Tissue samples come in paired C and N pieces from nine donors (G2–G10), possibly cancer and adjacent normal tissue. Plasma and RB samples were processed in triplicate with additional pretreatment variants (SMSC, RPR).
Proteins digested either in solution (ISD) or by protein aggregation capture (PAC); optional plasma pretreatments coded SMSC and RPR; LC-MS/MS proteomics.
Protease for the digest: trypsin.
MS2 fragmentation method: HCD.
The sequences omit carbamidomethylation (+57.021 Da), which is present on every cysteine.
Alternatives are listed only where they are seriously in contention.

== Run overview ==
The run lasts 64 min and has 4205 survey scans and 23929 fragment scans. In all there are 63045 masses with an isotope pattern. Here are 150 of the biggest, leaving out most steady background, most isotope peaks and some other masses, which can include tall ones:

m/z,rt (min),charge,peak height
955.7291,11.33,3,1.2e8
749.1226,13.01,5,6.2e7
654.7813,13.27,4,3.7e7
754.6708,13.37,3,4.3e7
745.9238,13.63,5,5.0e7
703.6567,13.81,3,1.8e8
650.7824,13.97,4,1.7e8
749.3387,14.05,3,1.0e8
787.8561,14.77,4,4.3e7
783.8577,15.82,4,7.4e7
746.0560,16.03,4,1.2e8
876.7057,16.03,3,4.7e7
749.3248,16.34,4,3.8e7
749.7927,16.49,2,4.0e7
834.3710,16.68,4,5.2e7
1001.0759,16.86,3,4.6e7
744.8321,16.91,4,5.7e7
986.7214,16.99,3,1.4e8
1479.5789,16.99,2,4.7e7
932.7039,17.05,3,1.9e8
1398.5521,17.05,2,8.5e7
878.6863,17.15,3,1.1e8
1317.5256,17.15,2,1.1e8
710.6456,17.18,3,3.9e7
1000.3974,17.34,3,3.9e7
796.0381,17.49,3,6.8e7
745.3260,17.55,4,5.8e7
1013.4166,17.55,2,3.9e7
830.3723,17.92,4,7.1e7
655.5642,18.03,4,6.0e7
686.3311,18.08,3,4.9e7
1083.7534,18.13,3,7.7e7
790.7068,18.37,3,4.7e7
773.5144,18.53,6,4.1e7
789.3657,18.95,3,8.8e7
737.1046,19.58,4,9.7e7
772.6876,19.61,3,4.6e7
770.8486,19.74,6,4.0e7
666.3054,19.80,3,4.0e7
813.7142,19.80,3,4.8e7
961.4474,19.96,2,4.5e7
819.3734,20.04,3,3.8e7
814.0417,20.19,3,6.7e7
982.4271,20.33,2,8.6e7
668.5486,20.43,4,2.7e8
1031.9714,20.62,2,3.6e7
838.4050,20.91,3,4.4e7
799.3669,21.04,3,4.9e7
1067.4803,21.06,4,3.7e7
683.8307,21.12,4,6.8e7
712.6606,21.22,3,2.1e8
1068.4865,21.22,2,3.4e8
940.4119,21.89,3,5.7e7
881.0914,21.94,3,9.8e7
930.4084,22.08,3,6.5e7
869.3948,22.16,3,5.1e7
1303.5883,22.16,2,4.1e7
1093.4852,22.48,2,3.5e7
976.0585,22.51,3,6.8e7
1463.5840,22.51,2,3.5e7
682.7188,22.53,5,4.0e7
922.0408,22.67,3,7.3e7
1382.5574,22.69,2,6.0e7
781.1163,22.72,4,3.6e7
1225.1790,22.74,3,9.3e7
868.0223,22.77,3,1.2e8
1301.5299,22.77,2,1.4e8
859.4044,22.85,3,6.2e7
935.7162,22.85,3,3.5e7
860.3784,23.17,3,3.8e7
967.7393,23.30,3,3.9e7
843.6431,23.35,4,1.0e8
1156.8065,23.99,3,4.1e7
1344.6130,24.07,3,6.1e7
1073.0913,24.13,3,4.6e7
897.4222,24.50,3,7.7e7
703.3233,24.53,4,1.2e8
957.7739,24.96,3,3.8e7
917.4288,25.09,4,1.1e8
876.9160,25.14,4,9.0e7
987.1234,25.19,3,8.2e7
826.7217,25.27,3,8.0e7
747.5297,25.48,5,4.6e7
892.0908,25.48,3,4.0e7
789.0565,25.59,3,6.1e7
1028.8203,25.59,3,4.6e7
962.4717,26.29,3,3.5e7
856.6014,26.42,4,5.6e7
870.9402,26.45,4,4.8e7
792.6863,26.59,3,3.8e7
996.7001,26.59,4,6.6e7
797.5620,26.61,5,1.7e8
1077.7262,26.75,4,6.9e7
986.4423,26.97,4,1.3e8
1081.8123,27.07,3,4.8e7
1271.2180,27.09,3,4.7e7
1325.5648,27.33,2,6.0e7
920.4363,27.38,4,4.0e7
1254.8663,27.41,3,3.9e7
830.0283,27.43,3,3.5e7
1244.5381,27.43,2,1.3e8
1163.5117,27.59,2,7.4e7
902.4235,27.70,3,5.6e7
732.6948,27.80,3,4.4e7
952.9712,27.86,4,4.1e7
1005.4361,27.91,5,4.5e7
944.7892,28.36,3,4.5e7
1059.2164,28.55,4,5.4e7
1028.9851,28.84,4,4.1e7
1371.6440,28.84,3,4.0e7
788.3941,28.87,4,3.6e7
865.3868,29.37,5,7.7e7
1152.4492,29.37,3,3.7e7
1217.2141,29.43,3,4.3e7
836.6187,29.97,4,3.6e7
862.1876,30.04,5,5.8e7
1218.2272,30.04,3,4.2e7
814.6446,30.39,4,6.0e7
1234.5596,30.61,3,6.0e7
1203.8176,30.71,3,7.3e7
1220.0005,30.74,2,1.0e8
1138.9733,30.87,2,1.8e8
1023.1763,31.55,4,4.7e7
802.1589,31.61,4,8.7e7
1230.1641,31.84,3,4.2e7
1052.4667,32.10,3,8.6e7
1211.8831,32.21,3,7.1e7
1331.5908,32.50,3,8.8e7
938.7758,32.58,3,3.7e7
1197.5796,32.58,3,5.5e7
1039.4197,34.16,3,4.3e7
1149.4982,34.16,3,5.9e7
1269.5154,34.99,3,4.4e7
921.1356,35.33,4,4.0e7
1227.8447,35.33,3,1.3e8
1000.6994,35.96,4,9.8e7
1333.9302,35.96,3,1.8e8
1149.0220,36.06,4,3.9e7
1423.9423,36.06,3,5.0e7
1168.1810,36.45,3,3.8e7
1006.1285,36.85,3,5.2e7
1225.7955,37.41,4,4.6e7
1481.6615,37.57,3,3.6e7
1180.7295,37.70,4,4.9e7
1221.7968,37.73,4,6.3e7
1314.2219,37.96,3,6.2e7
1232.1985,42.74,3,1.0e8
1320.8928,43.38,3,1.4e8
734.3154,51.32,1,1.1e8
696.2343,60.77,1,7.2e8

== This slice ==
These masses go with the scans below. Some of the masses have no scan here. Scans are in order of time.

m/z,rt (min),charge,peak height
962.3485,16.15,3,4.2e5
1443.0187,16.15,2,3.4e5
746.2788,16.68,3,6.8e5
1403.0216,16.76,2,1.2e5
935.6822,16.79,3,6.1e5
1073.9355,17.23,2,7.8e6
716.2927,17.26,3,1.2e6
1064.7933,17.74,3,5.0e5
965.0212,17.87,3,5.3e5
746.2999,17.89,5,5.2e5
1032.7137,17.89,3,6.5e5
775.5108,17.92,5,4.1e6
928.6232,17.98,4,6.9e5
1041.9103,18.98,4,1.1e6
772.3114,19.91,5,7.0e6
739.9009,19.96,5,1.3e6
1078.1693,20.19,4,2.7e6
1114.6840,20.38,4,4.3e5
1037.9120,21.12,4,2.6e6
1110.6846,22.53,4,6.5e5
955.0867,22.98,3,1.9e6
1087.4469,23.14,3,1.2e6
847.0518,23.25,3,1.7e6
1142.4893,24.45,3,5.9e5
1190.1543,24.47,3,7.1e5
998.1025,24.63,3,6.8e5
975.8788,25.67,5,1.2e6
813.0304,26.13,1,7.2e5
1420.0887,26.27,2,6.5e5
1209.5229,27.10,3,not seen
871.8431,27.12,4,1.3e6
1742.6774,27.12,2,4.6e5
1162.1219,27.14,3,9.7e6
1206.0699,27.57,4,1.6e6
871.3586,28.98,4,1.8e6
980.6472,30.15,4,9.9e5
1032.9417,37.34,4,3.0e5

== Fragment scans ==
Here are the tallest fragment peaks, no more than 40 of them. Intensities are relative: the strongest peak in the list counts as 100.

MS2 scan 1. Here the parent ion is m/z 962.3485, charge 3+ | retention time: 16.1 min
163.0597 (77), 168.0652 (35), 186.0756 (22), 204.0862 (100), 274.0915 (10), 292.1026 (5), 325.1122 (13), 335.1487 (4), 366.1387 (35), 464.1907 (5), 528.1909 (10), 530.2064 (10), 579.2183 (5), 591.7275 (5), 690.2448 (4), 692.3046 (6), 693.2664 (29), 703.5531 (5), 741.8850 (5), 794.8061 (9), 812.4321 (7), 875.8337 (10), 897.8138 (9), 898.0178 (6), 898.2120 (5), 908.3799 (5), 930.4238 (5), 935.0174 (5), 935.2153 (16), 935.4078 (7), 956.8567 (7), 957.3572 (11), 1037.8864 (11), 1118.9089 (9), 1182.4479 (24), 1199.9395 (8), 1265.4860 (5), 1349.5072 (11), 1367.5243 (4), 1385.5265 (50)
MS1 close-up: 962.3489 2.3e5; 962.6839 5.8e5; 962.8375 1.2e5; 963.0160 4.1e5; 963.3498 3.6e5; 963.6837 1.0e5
Candidate peptides: {"NCTDIDECR, glycosylated (about 1703 Da of glycan, composition uncertain)": 0.90}
Marked peaks: 168.0652 oxonium HexNAc-2H2O; 186.0756 oxonium HexNAc-H2O; 204.0862 oxonium HexNAc; 335.1487 y2; 366.1387 oxonium HexHexNAc; 464.1907 y3; 528.1909 oxonium Hex2HexNAc; 530.2064 Y2+++; 579.2183 y4; 591.7275 Y0++; 692.3046 y5; 693.2664 Y1++; 794.8061 Y2++; 875.8337 Y3++; 908.3799 y7; 956.8567 Y4++; 957.3572 Y4++ 13C; 1037.8864 Y5++; 1182.4479 Y0; 1385.5265 Y1

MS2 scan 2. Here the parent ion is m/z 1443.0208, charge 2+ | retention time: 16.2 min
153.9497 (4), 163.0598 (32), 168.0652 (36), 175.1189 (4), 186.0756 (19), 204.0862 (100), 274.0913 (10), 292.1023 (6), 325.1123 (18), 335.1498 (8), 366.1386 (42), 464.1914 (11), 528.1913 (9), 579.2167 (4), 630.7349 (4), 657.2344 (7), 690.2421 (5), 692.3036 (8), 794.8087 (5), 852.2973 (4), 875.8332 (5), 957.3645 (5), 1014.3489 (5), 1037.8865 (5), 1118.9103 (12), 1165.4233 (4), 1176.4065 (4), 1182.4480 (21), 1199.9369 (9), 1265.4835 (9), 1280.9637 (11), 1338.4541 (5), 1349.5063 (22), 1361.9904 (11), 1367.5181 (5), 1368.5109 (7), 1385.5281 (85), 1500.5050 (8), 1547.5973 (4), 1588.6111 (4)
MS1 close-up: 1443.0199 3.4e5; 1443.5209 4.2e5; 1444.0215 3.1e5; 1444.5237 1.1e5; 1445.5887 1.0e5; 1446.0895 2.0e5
Candidate peptides: {"NCTDIDECR with an N-glycan of about 1703 Da, composition not settled": 0.90}
Marked peaks: 168.0652 oxonium HexNAc-2H2O; 175.1189 y1; 186.0756 oxonium HexNAc-H2O; 204.0862 oxonium HexNAc; 335.1498 y2; 366.1386 oxonium HexHexNAc; 464.1914 y3; 528.1913 oxonium Hex2HexNAc; 579.2167 y4; 692.3036 y5; 794.8087 Y2++; 875.8332 Y3++; 1037.8865 Y5++; 1182.4480 Y0; 1385.5281 Y1; 1588.6111 Y2

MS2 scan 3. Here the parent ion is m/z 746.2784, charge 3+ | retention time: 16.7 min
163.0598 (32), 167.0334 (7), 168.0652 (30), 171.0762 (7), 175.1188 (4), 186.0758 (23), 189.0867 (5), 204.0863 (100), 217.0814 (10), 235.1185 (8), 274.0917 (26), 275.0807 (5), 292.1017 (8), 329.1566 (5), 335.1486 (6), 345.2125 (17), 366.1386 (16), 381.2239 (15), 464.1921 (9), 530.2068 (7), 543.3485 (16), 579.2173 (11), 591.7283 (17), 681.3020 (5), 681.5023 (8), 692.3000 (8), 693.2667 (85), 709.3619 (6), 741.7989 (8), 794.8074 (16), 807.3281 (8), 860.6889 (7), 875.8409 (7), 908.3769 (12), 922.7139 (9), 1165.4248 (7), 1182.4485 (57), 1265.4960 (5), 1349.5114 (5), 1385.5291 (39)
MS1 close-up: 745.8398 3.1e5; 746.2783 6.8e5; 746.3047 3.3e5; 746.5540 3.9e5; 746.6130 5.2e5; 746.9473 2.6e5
Candidate peptides: {"NCTDIDECR with an N-glycan of about 1054 Da, composition not settled": 0.90}
Marked peaks: 168.0652 oxonium HexNAc-2H2O; 175.1188 y1; 186.0758 oxonium HexNAc-H2O; 189.0867 TD-CO internal; 204.0863 oxonium HexNAc; 217.0814 TD internal; 275.0807 b2; 335.1486 y2; 366.1386 oxonium HexHexNAc; 464.1921 y3; 530.2068 Y2+++; 579.2173 y4; 591.7283 Y0++; 692.3000 y5; 693.2667 Y1++; 794.8074 Y2++; 807.3281 y6; 875.8409 Y3++; 908.3769 y7; 1182.4485 Y0; 1385.5291 Y1

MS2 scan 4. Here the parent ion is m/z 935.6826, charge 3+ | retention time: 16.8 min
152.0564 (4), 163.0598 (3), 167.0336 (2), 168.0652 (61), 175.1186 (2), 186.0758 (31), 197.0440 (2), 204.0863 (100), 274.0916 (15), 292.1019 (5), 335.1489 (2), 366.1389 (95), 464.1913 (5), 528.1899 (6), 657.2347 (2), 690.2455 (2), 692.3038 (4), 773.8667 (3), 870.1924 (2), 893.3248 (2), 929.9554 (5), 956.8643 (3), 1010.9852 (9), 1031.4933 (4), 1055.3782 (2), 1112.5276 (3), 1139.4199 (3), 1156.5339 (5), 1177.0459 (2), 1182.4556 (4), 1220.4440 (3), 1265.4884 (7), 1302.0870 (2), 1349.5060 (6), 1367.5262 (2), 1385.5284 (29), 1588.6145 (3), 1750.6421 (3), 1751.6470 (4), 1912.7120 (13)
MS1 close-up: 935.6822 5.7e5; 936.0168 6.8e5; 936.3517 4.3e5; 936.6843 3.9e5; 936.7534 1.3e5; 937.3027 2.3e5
Candidate peptides: {"NCTDIDECR carrying about 1623 Da of N-glycan of unsettled composition": 0.90}
Marked peaks: 168.0652 oxonium HexNAc-2H2O; 175.1186 y1; 186.0758 oxonium HexNAc-H2O; 204.0863 oxonium HexNAc; 335.1489 y2; 366.1389 oxonium HexHexNAc; 464.1913 y3; 528.1899 oxonium Hex2HexNAc; 692.3038 y5; 956.8643 Y4++; 1182.4556 Y0; 1385.5284 Y1; 1588.6145 Y2; 1750.6421 Y3; 1751.6470 Y3 13C; 1912.7120 Y4

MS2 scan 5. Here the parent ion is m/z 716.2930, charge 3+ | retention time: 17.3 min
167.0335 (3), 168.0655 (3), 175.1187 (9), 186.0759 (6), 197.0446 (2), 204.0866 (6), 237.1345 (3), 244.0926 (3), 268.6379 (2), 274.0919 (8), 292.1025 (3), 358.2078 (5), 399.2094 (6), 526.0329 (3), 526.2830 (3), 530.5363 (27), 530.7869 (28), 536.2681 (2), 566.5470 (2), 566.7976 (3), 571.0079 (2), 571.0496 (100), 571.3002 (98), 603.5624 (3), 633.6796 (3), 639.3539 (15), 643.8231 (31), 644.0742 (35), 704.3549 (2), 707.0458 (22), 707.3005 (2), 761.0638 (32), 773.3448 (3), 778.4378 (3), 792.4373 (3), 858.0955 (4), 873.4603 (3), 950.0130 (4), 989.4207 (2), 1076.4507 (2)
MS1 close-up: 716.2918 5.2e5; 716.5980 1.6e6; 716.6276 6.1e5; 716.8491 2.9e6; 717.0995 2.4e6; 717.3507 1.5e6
Candidate peptides: {"NEENTEPGAESSENADDPNK": 0.90}
Marked peaks: 244.0926 b2; 358.2078 y3; 707.3005 y14-NH3++; 773.3448 y7; 989.4207 y9; 1076.4507 y10

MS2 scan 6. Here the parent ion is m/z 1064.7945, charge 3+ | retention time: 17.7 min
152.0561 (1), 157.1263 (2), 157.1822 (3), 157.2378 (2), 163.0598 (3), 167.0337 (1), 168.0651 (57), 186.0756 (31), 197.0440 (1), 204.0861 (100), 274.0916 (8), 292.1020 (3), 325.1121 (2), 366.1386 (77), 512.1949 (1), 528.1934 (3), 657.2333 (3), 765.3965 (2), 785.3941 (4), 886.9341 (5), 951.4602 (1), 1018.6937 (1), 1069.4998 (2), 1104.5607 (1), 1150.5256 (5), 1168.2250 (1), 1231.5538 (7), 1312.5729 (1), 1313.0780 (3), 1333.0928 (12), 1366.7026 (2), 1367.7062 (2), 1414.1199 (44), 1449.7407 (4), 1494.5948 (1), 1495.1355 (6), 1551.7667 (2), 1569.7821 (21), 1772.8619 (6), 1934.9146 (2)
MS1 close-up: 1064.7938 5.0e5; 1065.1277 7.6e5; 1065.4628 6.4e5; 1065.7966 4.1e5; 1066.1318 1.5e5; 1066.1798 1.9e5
Candidate peptides: no confident match

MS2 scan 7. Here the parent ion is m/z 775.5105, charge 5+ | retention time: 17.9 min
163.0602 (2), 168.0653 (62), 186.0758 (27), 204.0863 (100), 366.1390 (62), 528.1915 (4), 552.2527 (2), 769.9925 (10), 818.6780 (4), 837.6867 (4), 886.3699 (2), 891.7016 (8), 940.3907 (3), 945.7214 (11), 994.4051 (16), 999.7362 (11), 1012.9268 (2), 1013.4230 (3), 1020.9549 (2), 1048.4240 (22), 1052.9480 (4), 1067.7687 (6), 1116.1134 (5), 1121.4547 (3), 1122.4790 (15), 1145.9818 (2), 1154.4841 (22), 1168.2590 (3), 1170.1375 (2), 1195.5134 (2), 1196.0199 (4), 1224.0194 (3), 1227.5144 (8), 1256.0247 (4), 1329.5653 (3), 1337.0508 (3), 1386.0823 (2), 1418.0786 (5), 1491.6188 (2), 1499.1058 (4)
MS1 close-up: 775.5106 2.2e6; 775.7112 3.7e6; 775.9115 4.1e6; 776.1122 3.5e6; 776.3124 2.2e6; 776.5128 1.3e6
Candidate peptides: not identified

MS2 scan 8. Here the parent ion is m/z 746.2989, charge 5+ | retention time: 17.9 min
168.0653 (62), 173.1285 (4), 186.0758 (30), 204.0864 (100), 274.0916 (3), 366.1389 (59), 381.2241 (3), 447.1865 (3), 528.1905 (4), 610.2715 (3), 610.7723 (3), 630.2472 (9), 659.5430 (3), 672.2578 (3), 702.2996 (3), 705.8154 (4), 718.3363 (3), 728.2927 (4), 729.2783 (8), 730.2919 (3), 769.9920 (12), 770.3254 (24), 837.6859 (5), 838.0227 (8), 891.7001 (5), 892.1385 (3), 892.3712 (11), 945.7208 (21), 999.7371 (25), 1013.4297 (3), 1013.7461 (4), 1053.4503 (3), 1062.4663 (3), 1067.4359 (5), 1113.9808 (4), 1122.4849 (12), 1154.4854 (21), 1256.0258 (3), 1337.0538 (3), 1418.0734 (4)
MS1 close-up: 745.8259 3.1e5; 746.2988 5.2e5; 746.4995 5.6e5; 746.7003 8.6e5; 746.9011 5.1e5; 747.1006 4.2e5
Candidate peptides: no peptide assigned

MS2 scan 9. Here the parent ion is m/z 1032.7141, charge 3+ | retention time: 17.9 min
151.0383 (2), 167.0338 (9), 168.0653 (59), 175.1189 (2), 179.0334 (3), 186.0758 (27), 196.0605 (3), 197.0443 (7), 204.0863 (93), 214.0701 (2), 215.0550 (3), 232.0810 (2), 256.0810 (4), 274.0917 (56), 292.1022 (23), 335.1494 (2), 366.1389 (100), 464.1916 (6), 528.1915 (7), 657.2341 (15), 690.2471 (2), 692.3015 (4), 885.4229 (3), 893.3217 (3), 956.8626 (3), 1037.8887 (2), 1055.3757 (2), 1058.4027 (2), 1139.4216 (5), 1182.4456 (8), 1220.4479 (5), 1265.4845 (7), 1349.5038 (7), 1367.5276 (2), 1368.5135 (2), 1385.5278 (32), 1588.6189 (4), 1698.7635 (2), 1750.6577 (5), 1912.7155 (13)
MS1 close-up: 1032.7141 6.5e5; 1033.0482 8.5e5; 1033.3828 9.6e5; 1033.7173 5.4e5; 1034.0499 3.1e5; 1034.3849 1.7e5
Candidate peptides: {"NCTDIDECR carrying about 1914 Da of N-glycan of unsettled composition": 0.90}
Marked peaks: 168.0653 oxonium HexNAc-2H2O; 175.1189 y1; 186.0758 oxonium HexNAc-H2O; 204.0863 oxonium HexNAc; 274.0917 oxonium NeuAc-H2O; 292.1022 oxonium NeuAc; 335.1494 y2; 366.1389 oxonium HexHexNAc; 464.1916 y3; 528.1915 oxonium Hex2HexNAc; 657.2341 oxonium HexHexNAcNeuAc; 692.3015 y5; 956.8626 Y4++; 1037.8887 Y5++; 1182.4456 Y0; 1385.5278 Y1; 1588.6189 Y2; 1750.6577 Y3; 1912.7155 Y4

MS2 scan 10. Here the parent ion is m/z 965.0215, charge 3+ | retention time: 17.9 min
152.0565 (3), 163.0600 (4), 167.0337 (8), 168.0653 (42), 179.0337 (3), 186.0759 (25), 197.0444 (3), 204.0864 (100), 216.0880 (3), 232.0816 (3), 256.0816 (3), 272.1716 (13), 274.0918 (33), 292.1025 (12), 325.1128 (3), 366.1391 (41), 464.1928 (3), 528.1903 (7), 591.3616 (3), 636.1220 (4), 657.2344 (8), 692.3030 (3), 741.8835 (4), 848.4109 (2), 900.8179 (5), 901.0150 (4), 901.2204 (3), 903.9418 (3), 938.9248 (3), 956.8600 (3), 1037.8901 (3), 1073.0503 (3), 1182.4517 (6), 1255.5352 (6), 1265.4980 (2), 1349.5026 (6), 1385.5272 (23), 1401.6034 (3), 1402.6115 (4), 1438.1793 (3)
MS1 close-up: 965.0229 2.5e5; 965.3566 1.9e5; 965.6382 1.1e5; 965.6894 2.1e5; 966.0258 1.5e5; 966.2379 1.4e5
Candidate peptides: {"N(HexNAc3Hex5NeuAc1)CTDIDECR": 0.90}
Marked peaks: 168.0653 oxonium HexNAc-2H2O; 186.0759 oxonium HexNAc-H2O; 204.0864 oxonium HexNAc; 274.0918 oxonium NeuAc-H2O; 292.1025 oxonium NeuAc; 366.1391 oxonium HexHexNAc; 464.1928 y3; 528.1903 oxonium Hex2HexNAc; 657.2344 oxonium HexHexNAcNeuAc; 692.3030 y5; 956.8600 Y4++; 1037.8901 Y5++; 1182.4517 Y0; 1385.5272 Y1

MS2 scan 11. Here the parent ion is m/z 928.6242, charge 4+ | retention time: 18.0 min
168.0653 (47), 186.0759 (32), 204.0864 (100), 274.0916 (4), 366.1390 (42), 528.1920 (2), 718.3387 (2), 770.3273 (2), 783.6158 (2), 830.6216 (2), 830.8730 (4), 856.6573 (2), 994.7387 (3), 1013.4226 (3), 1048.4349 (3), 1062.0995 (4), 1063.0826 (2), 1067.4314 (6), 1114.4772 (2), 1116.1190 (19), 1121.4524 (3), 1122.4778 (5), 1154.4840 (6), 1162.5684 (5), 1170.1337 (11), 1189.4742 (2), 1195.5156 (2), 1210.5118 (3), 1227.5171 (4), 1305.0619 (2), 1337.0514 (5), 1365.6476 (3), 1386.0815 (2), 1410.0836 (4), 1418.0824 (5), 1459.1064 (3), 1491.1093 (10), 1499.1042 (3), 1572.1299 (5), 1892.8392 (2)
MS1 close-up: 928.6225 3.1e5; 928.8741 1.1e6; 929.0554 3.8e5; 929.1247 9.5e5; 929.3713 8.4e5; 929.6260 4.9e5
Candidate peptides: none found

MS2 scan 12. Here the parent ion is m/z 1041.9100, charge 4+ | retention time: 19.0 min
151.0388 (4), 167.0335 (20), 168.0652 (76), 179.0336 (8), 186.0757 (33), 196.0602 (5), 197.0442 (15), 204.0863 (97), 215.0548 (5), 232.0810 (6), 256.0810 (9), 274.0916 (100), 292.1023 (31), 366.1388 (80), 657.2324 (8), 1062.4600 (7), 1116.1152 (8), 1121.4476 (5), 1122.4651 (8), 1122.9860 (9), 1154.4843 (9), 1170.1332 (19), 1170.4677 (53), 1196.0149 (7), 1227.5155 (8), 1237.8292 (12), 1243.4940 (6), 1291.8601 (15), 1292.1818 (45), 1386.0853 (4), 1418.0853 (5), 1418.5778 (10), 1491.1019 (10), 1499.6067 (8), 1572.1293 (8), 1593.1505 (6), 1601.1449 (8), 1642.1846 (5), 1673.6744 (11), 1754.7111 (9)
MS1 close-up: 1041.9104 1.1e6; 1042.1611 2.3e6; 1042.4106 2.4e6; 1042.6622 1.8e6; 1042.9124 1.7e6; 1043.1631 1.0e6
Candidate peptides: no reliable match

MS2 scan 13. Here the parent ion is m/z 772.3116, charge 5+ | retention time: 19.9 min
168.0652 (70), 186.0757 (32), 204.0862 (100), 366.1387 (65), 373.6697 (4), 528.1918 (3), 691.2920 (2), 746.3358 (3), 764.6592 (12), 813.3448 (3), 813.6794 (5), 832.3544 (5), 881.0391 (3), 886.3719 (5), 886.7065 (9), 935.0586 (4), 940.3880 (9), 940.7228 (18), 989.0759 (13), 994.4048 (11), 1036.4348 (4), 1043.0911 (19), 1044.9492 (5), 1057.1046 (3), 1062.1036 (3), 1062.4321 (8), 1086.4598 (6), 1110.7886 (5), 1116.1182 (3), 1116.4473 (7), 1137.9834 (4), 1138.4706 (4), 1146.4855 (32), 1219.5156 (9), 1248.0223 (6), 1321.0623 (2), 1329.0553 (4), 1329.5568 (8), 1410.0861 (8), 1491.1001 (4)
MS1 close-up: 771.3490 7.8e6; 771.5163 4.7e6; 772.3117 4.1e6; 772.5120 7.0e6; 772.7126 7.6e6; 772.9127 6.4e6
Candidate peptides: not identified

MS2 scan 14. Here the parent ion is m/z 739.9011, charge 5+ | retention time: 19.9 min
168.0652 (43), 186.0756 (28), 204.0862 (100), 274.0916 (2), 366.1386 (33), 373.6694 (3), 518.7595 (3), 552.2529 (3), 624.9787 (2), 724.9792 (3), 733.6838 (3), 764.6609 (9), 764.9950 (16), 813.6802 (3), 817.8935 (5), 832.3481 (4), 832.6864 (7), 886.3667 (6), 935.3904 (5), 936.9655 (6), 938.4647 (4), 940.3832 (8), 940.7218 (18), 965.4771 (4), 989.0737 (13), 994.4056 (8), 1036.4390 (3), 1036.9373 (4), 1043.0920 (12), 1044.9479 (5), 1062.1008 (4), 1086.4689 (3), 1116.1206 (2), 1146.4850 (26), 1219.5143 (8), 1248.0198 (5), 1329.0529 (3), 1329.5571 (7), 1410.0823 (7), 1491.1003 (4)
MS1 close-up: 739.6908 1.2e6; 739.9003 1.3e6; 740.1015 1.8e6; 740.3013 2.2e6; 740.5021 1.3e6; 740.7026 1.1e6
Candidate peptides: no confident match

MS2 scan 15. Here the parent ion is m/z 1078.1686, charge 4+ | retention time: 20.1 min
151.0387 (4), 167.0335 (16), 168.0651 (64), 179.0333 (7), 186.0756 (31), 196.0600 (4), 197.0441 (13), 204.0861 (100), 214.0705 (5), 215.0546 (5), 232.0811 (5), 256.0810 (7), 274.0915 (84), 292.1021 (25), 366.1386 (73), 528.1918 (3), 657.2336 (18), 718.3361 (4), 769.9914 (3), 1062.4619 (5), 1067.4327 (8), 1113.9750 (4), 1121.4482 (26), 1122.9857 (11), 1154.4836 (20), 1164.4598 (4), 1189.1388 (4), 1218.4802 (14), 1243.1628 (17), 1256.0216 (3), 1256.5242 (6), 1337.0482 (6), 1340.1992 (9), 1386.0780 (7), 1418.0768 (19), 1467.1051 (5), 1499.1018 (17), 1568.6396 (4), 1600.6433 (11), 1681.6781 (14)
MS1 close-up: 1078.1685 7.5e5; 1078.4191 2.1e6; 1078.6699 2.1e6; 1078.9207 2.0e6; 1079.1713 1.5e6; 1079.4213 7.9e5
Candidate peptides: not identified

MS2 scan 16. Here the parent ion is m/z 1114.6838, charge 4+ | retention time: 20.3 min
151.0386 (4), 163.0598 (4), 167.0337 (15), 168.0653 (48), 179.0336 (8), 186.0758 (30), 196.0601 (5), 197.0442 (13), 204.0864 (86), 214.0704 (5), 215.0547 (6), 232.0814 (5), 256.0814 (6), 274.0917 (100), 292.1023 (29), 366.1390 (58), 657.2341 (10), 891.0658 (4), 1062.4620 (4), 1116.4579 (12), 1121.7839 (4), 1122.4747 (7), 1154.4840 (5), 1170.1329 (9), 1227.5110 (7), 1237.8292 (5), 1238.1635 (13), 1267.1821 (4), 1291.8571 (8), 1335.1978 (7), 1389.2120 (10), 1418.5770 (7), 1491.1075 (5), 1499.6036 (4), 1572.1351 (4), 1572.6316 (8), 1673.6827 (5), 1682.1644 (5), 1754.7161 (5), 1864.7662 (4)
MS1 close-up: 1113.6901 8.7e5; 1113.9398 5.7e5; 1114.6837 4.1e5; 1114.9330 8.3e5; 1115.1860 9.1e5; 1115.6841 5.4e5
Candidate peptides: no reliable match

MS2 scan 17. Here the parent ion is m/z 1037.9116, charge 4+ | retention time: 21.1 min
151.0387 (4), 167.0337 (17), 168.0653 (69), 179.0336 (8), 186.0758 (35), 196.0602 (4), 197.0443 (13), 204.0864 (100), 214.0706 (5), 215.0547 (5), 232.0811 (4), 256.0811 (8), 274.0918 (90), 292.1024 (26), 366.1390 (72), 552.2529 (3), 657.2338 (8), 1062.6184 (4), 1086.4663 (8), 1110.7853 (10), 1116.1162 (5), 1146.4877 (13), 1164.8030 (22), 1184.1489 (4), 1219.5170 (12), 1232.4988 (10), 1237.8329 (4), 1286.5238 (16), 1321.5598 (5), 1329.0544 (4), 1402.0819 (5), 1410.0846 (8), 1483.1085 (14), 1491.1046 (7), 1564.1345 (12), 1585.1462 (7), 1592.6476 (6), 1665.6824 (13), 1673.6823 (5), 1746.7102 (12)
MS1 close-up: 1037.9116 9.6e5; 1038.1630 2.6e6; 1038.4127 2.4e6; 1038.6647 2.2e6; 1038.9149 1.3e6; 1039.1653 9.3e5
Candidate peptides: not identified

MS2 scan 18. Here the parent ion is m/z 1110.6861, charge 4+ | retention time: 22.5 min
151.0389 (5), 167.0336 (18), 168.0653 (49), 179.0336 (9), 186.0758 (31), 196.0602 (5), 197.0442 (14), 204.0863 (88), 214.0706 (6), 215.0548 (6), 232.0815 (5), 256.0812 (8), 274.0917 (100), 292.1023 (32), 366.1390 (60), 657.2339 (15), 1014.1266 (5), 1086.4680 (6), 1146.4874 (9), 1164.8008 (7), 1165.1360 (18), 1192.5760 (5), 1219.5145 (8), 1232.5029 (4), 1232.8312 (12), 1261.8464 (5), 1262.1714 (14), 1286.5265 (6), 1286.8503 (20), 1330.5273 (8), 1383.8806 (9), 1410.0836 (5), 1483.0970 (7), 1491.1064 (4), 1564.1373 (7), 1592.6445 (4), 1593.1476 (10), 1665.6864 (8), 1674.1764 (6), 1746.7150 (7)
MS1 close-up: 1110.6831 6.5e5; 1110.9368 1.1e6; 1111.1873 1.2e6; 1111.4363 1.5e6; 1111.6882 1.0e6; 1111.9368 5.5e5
Candidate peptides: unassigned

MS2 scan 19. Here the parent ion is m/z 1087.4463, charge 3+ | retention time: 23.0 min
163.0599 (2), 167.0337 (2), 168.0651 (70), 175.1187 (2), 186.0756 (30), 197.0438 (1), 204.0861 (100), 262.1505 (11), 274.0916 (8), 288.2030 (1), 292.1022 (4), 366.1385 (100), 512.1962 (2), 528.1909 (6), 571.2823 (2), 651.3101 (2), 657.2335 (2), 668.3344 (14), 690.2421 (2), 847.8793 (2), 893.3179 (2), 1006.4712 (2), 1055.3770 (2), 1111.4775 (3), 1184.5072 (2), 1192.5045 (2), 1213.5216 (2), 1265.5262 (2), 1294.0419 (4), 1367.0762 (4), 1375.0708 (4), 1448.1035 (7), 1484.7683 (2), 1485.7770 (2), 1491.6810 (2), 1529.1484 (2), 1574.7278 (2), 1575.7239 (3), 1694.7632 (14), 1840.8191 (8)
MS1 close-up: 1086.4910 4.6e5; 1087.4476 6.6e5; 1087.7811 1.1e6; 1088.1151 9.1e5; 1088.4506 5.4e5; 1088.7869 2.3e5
Candidate peptides: {"FENQTGFPPPDSR, glycosylated (about 1769 Da of glycan, composition uncertain)": 0.90}
Marked peaks: 168.0651 oxonium HexNAc-2H2O; 175.1187 y1; 186.0756 oxonium HexNAc-H2O; 204.0861 oxonium HexNAc; 262.1505 y2; 366.1385 oxonium HexHexNAc; 512.1962 oxonium HexHexNAcFuc; 528.1909 oxonium Hex2HexNAc; 571.2823 y5; 651.3101 y6-NH3; 668.3344 y6; 847.8793 Y1++; 1111.4775 Y4++; 1192.5045 Y5++; 1213.5216 b11-NH3; 1491.6810 Y0; 1694.7632 Y1; 1840.8191 Y1+Fuc

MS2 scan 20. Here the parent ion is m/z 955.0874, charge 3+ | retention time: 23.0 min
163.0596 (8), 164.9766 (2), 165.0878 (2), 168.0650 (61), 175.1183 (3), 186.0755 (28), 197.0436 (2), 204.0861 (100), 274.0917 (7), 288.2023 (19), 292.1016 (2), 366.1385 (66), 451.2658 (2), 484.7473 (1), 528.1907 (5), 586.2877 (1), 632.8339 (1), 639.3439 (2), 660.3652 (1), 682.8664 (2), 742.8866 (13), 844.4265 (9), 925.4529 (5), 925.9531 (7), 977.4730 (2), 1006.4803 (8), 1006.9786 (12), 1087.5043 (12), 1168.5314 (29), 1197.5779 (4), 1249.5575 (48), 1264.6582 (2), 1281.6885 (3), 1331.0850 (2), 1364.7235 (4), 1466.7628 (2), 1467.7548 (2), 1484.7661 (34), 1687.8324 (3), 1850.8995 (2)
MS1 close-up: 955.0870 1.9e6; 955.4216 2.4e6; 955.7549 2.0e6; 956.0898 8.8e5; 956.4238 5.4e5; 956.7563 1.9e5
Candidate peptides: {"ITVHGNGSLDIR plus an N-glycan near 1582 Da; its composition is open": 0.90}
Marked peaks: 168.0650 oxonium HexNAc-2H2O; 175.1183 y1; 186.0755 oxonium HexNAc-H2O; 204.0861 oxonium HexNAc; 288.2023 y2; 366.1385 oxonium HexHexNAc; 451.2658 b4; 484.7473 y9++; 528.1907 oxonium Hex2HexNAc; 660.3652 y6; 742.8866 Y1++; 844.4265 Y2++; 925.4529 Y3++; 925.9531 Y3++ 13C; 977.4730 b10-NH3; 1006.4803 Y4++; 1006.9786 Y4++ 13C; 1087.5043 Y5++; 1281.6885 Y0; 1484.7661 Y1; 1687.8324 Y2

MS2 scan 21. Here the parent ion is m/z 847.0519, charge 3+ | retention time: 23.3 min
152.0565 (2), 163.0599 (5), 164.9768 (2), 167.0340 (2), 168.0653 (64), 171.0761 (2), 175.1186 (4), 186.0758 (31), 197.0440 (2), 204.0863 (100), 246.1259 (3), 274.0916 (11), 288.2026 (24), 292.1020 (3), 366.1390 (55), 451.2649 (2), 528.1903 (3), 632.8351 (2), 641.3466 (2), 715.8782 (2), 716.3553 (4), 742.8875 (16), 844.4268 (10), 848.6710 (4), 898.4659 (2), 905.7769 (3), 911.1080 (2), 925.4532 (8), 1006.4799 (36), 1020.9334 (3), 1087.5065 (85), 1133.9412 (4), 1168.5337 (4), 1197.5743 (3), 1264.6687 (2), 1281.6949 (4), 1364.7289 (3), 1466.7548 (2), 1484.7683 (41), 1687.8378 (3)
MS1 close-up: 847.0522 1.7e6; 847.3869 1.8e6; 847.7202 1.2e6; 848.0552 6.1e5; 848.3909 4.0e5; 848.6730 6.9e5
Candidate peptides: {"ITVHGNGSLDIR plus an N-glycan near 1257 Da; its composition is open": 0.90}
Marked peaks: 168.0653 oxonium HexNAc-2H2O; 175.1186 y1; 186.0758 oxonium HexNAc-H2O; 204.0863 oxonium HexNAc; 288.2026 y2; 366.1390 oxonium HexHexNAc; 451.2649 b4; 528.1903 oxonium Hex2HexNAc; 641.3466 Y0++; 742.8875 Y1++; 844.4268 Y2++; 925.4532 Y3++; 1006.4799 Y4++; 1087.5065 Y5++; 1281.6949 Y0; 1484.7683 Y1; 1687.8378 Y2

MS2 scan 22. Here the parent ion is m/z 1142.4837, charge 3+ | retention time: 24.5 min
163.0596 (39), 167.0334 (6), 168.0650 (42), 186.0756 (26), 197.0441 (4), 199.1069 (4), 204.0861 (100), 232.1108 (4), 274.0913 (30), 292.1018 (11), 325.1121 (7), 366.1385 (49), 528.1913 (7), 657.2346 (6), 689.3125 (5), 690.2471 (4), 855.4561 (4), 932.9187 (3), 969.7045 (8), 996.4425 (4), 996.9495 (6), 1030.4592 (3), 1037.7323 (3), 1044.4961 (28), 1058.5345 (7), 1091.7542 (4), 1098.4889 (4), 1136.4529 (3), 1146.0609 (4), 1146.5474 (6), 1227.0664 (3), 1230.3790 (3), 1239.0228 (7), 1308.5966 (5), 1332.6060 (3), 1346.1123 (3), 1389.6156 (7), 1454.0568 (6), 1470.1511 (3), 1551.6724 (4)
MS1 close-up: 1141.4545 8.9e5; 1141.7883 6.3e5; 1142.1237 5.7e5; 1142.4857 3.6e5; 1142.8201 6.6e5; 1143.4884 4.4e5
Candidate peptides: not identified

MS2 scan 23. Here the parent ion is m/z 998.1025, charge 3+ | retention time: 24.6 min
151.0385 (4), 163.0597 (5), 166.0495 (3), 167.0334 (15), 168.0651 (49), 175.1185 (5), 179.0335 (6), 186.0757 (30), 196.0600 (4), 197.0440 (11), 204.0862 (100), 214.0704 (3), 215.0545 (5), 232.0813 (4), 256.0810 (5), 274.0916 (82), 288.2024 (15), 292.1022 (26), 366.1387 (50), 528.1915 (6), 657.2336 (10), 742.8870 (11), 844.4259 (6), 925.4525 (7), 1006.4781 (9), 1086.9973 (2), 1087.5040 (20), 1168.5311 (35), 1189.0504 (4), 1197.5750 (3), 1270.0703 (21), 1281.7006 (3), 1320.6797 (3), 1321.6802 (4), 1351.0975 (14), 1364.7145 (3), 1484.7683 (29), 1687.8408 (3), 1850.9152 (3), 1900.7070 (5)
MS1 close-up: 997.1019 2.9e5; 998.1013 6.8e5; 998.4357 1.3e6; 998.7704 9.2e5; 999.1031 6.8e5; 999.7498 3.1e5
Candidate peptides: unidentified

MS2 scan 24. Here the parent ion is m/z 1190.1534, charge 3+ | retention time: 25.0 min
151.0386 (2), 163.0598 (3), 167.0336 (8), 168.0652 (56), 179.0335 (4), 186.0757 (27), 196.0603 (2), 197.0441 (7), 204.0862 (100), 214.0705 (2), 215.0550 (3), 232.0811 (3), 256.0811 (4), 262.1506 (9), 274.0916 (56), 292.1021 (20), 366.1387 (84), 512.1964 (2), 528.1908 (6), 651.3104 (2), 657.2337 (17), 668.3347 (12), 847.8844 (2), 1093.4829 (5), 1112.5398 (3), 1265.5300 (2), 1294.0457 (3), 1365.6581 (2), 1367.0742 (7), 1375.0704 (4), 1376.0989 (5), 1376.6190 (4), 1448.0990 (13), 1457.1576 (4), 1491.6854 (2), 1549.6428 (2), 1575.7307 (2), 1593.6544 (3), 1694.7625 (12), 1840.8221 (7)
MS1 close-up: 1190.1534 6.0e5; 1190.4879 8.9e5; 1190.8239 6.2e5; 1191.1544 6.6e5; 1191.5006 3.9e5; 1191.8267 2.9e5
Candidate peptides: not identified

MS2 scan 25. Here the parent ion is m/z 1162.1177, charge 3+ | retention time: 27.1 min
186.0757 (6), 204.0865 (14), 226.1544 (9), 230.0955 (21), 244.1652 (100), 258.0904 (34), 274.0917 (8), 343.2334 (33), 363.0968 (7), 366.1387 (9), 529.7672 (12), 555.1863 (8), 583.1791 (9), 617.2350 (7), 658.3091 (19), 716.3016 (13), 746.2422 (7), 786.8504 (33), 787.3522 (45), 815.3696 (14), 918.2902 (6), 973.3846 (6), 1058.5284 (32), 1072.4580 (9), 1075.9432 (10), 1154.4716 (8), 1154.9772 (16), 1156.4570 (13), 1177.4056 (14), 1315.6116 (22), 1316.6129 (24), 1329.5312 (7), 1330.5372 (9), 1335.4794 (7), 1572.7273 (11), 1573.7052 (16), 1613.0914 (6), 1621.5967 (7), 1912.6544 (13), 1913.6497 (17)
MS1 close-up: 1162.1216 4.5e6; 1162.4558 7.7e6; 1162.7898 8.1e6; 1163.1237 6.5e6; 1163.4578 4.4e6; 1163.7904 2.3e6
Candidate peptides: {"CSDGYYGDSTAGTSSDCQPCPCPGGSSCAVVPK": 0.90}
Marked peaks: 226.1544 y2-H2O; 230.0955 PC-CO internal; 244.1652 y2; 258.0904 PC internal; 343.2334 y3; 363.0968 b3; 529.7672 y11++; 555.1863 a5; 583.1791 b5; 658.3091 y13++; 746.2422 b6; 786.8504 y15++; 787.3522 y15++ 13C; 918.2902 b8; 1058.5284 y11; 1154.4716 y22++; 1154.9772 y22++ 13C; 1177.4056 b11; 1315.6116 y13; 1316.6129 y13 13C; 1335.4794 b13; 1912.6544 b18; 1913.6497 b18 13C

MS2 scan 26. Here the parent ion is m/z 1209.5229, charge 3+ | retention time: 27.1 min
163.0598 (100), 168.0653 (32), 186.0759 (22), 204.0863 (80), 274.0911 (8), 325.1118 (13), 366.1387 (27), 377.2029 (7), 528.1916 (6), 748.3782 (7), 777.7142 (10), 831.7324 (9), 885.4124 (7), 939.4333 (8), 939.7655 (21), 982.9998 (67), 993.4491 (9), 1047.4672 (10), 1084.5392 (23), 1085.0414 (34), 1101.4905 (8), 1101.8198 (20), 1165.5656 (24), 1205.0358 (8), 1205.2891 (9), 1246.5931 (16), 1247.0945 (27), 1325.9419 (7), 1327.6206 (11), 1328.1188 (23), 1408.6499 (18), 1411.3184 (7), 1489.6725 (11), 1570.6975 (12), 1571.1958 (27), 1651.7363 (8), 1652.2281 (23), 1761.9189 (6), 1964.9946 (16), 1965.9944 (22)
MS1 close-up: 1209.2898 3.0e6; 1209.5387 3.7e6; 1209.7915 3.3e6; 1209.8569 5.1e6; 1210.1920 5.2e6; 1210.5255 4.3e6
Candidate peptides: not identified

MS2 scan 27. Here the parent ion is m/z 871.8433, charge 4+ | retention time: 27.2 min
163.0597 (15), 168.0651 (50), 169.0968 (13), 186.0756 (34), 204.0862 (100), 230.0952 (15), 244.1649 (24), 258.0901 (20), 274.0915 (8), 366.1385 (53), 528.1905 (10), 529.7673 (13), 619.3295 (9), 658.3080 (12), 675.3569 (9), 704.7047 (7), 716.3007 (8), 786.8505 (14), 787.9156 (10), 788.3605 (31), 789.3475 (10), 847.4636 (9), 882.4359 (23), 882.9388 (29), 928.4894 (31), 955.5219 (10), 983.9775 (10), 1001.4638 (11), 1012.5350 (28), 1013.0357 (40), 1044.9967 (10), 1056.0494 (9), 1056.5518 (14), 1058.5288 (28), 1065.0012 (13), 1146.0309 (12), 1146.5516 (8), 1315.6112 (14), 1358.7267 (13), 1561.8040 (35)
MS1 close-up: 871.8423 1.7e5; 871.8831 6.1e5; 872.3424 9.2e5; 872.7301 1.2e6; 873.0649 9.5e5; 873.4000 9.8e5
Same neutral mass as scan 25, in a different charge state and at about the same time. The peaks in common include scan 25's y2, y11, y11++, y13, y13++ and y15++.
Candidate peptides: {"CSDGYYGDSTAGTSSDCQPCPCPGGSSCAVVPK": 0.60}
Marked peaks: 244.1649 y2; 529.7673 y11++; 658.3080 y13++; 786.8505 y15++; 1058.5288 y11; 1315.6112 y13

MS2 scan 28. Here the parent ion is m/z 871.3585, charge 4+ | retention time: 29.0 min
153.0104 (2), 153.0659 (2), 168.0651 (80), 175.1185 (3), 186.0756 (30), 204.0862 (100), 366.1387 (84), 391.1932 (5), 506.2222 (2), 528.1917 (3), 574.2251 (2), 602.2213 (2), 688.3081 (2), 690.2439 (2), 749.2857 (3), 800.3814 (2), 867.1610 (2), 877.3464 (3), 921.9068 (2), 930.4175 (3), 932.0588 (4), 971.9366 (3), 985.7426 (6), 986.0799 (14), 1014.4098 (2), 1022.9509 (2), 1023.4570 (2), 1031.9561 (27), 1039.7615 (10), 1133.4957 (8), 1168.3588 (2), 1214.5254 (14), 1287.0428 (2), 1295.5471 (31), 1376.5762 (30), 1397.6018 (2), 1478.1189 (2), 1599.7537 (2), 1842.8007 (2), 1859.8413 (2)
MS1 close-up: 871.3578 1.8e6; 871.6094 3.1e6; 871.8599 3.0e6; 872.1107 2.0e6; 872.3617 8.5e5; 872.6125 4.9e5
Candidate peptides: {"SFDDHFQHLLN(HexNAc4Hex5)DSER": 0.90}
Marked peaks: 168.0651 oxonium HexNAc-2H2O; 175.1185 y1; 186.0756 oxonium HexNAc-H2O; 204.0862 oxonium HexNAc; 366.1387 oxonium HexHexNAc; 391.1932 y3; 506.2222 y4; 528.1917 oxonium Hex2HexNAc; 574.2251 a5; 602.2213 b5; 688.3081 Y1+++; 749.2857 b6; 877.3464 b7; 930.4175 Y0++; 1014.4098 b8; 1031.9561 Y1++; 1133.4957 Y2++; 1214.5254 Y3++; 1295.5471 Y4++; 1376.5762 Y5++; 1859.8413 Y0

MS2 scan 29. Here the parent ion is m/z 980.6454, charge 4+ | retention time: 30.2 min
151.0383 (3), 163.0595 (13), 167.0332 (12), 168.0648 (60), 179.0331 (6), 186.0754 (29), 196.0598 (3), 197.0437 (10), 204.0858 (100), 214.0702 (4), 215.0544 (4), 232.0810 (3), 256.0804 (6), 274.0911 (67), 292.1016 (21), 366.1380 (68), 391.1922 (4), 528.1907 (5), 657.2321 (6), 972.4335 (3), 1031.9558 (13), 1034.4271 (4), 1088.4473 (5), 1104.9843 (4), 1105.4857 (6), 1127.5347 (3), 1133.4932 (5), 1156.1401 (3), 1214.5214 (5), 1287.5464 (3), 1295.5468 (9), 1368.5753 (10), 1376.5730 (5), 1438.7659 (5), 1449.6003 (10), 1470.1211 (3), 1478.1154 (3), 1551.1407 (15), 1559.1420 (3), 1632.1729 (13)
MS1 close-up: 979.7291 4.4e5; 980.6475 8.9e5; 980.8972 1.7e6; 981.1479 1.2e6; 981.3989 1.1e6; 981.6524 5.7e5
Candidate peptides: unidentified

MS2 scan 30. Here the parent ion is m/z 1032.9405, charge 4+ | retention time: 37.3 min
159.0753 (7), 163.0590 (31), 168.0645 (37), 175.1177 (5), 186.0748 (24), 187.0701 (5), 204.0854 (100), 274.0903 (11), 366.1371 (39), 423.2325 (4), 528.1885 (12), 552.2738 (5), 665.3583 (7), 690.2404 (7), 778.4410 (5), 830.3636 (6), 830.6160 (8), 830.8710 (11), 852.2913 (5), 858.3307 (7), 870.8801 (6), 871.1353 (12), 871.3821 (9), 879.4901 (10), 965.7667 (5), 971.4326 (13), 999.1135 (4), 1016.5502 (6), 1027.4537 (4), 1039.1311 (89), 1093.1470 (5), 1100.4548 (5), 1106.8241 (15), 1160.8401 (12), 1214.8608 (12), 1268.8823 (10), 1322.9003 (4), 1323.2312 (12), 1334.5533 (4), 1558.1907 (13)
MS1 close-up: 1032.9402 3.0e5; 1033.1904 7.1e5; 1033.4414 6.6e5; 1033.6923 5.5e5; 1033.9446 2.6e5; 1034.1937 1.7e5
Candidate peptides: {"DAQQDYHLEYAMENSTHTIIEFTR plus an N-glycan near 1216 Da; its composition is open": 0.90}
Marked peaks: 159.0753 a2; 168.0645 oxonium HexNAc-2H2O; 175.1177 y1; 186.0748 oxonium HexNAc-H2O; 187.0701 b2; 204.0854 oxonium HexNAc; 366.1371 oxonium HexHexNAc; 423.2325 y3; 528.1885 oxonium Hex2HexNAc; 552.2738 y4; 665.3583 y5; 778.4410 y6; 830.3636 Y2++++; 830.6160 Y2++++ 13C; 830.8710 Y2++++ 13C2; 858.3307 b7; 870.8801 Y3++++; 871.1353 Y3++++ 13C; 871.3821 Y3++++ 13C2; 879.4901 y7; 1016.5502 y8; 1039.1311 Y1+++; 1100.4548 b9; 1106.8241 Y2+++; 1160.8401 Y3+++; 1214.8608 Y4+++; 1268.8823 Y5+++; 1334.5533 b11; 1558.1907 Y1++

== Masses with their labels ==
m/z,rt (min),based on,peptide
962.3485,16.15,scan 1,NCTDIDECR plus an N-glycan near 1703 Da; its composition is open
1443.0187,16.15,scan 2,"NCTDIDECR with an N-glycan of about 1703 Da, composition not settled"
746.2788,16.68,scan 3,"NCTDIDECR, glycosylated (about 1054 Da of glycan, composition uncertain)"
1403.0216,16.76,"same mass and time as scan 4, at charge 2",NCTDIDECR plus an N-glycan near 1623 Da; its composition is open
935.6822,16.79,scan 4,NCTDIDECR plus an N-glycan near 1623 Da; its composition is open
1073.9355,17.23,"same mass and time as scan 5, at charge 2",NEENTEPGAESSENADDPNK
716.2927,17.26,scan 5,NEENTEPGAESSENADDPNK
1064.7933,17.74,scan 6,unlabelled
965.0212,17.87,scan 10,N(HexNAc3Hex5NeuAc1)CTDIDECR
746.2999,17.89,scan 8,unlabelled
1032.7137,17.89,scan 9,NCTDIDECR plus an N-glycan near 1914 Da; its composition is open
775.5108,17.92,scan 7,unlabelled
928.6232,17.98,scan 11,unlabelled
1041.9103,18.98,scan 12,unlabelled
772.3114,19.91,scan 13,unlabelled
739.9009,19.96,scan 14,unlabelled
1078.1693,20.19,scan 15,unlabelled
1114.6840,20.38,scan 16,unlabelled
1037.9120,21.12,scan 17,unlabelled
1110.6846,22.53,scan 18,unlabelled
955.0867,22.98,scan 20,ITVHGNGSLDIR carrying about 1582 Da of N-glycan of unsettled composition
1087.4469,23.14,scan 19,"FENQTGFPPPDSR, glycosylated (about 1769 Da of glycan, composition uncertain)"
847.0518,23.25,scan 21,ITVHGNGSLDIR plus an N-glycan near 1257 Da; its composition is open
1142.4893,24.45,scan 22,unlabelled
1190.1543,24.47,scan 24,unlabelled
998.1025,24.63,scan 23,unlabelled
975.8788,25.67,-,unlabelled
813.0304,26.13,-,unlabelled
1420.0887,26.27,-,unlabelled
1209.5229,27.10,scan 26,unlabelled
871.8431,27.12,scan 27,CSDGYYGDSTAGTSSDCQPCPCPGGSSCAVVPK (uncertain)
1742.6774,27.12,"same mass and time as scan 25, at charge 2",CSDGYYGDSTAGTSSDCQPCPCPGGSSCAVVPK
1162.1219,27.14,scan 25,CSDGYYGDSTAGTSSDCQPCPCPGGSSCAVVPK
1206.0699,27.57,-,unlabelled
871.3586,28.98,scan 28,SFDDHFQHLLN(HexNAc4Hex5)DSER
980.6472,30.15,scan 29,unlabelled
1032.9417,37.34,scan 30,DAQQDYHLEYAMENSTHTIIEFTR plus an N-glycan near 1216 Da; its composition is open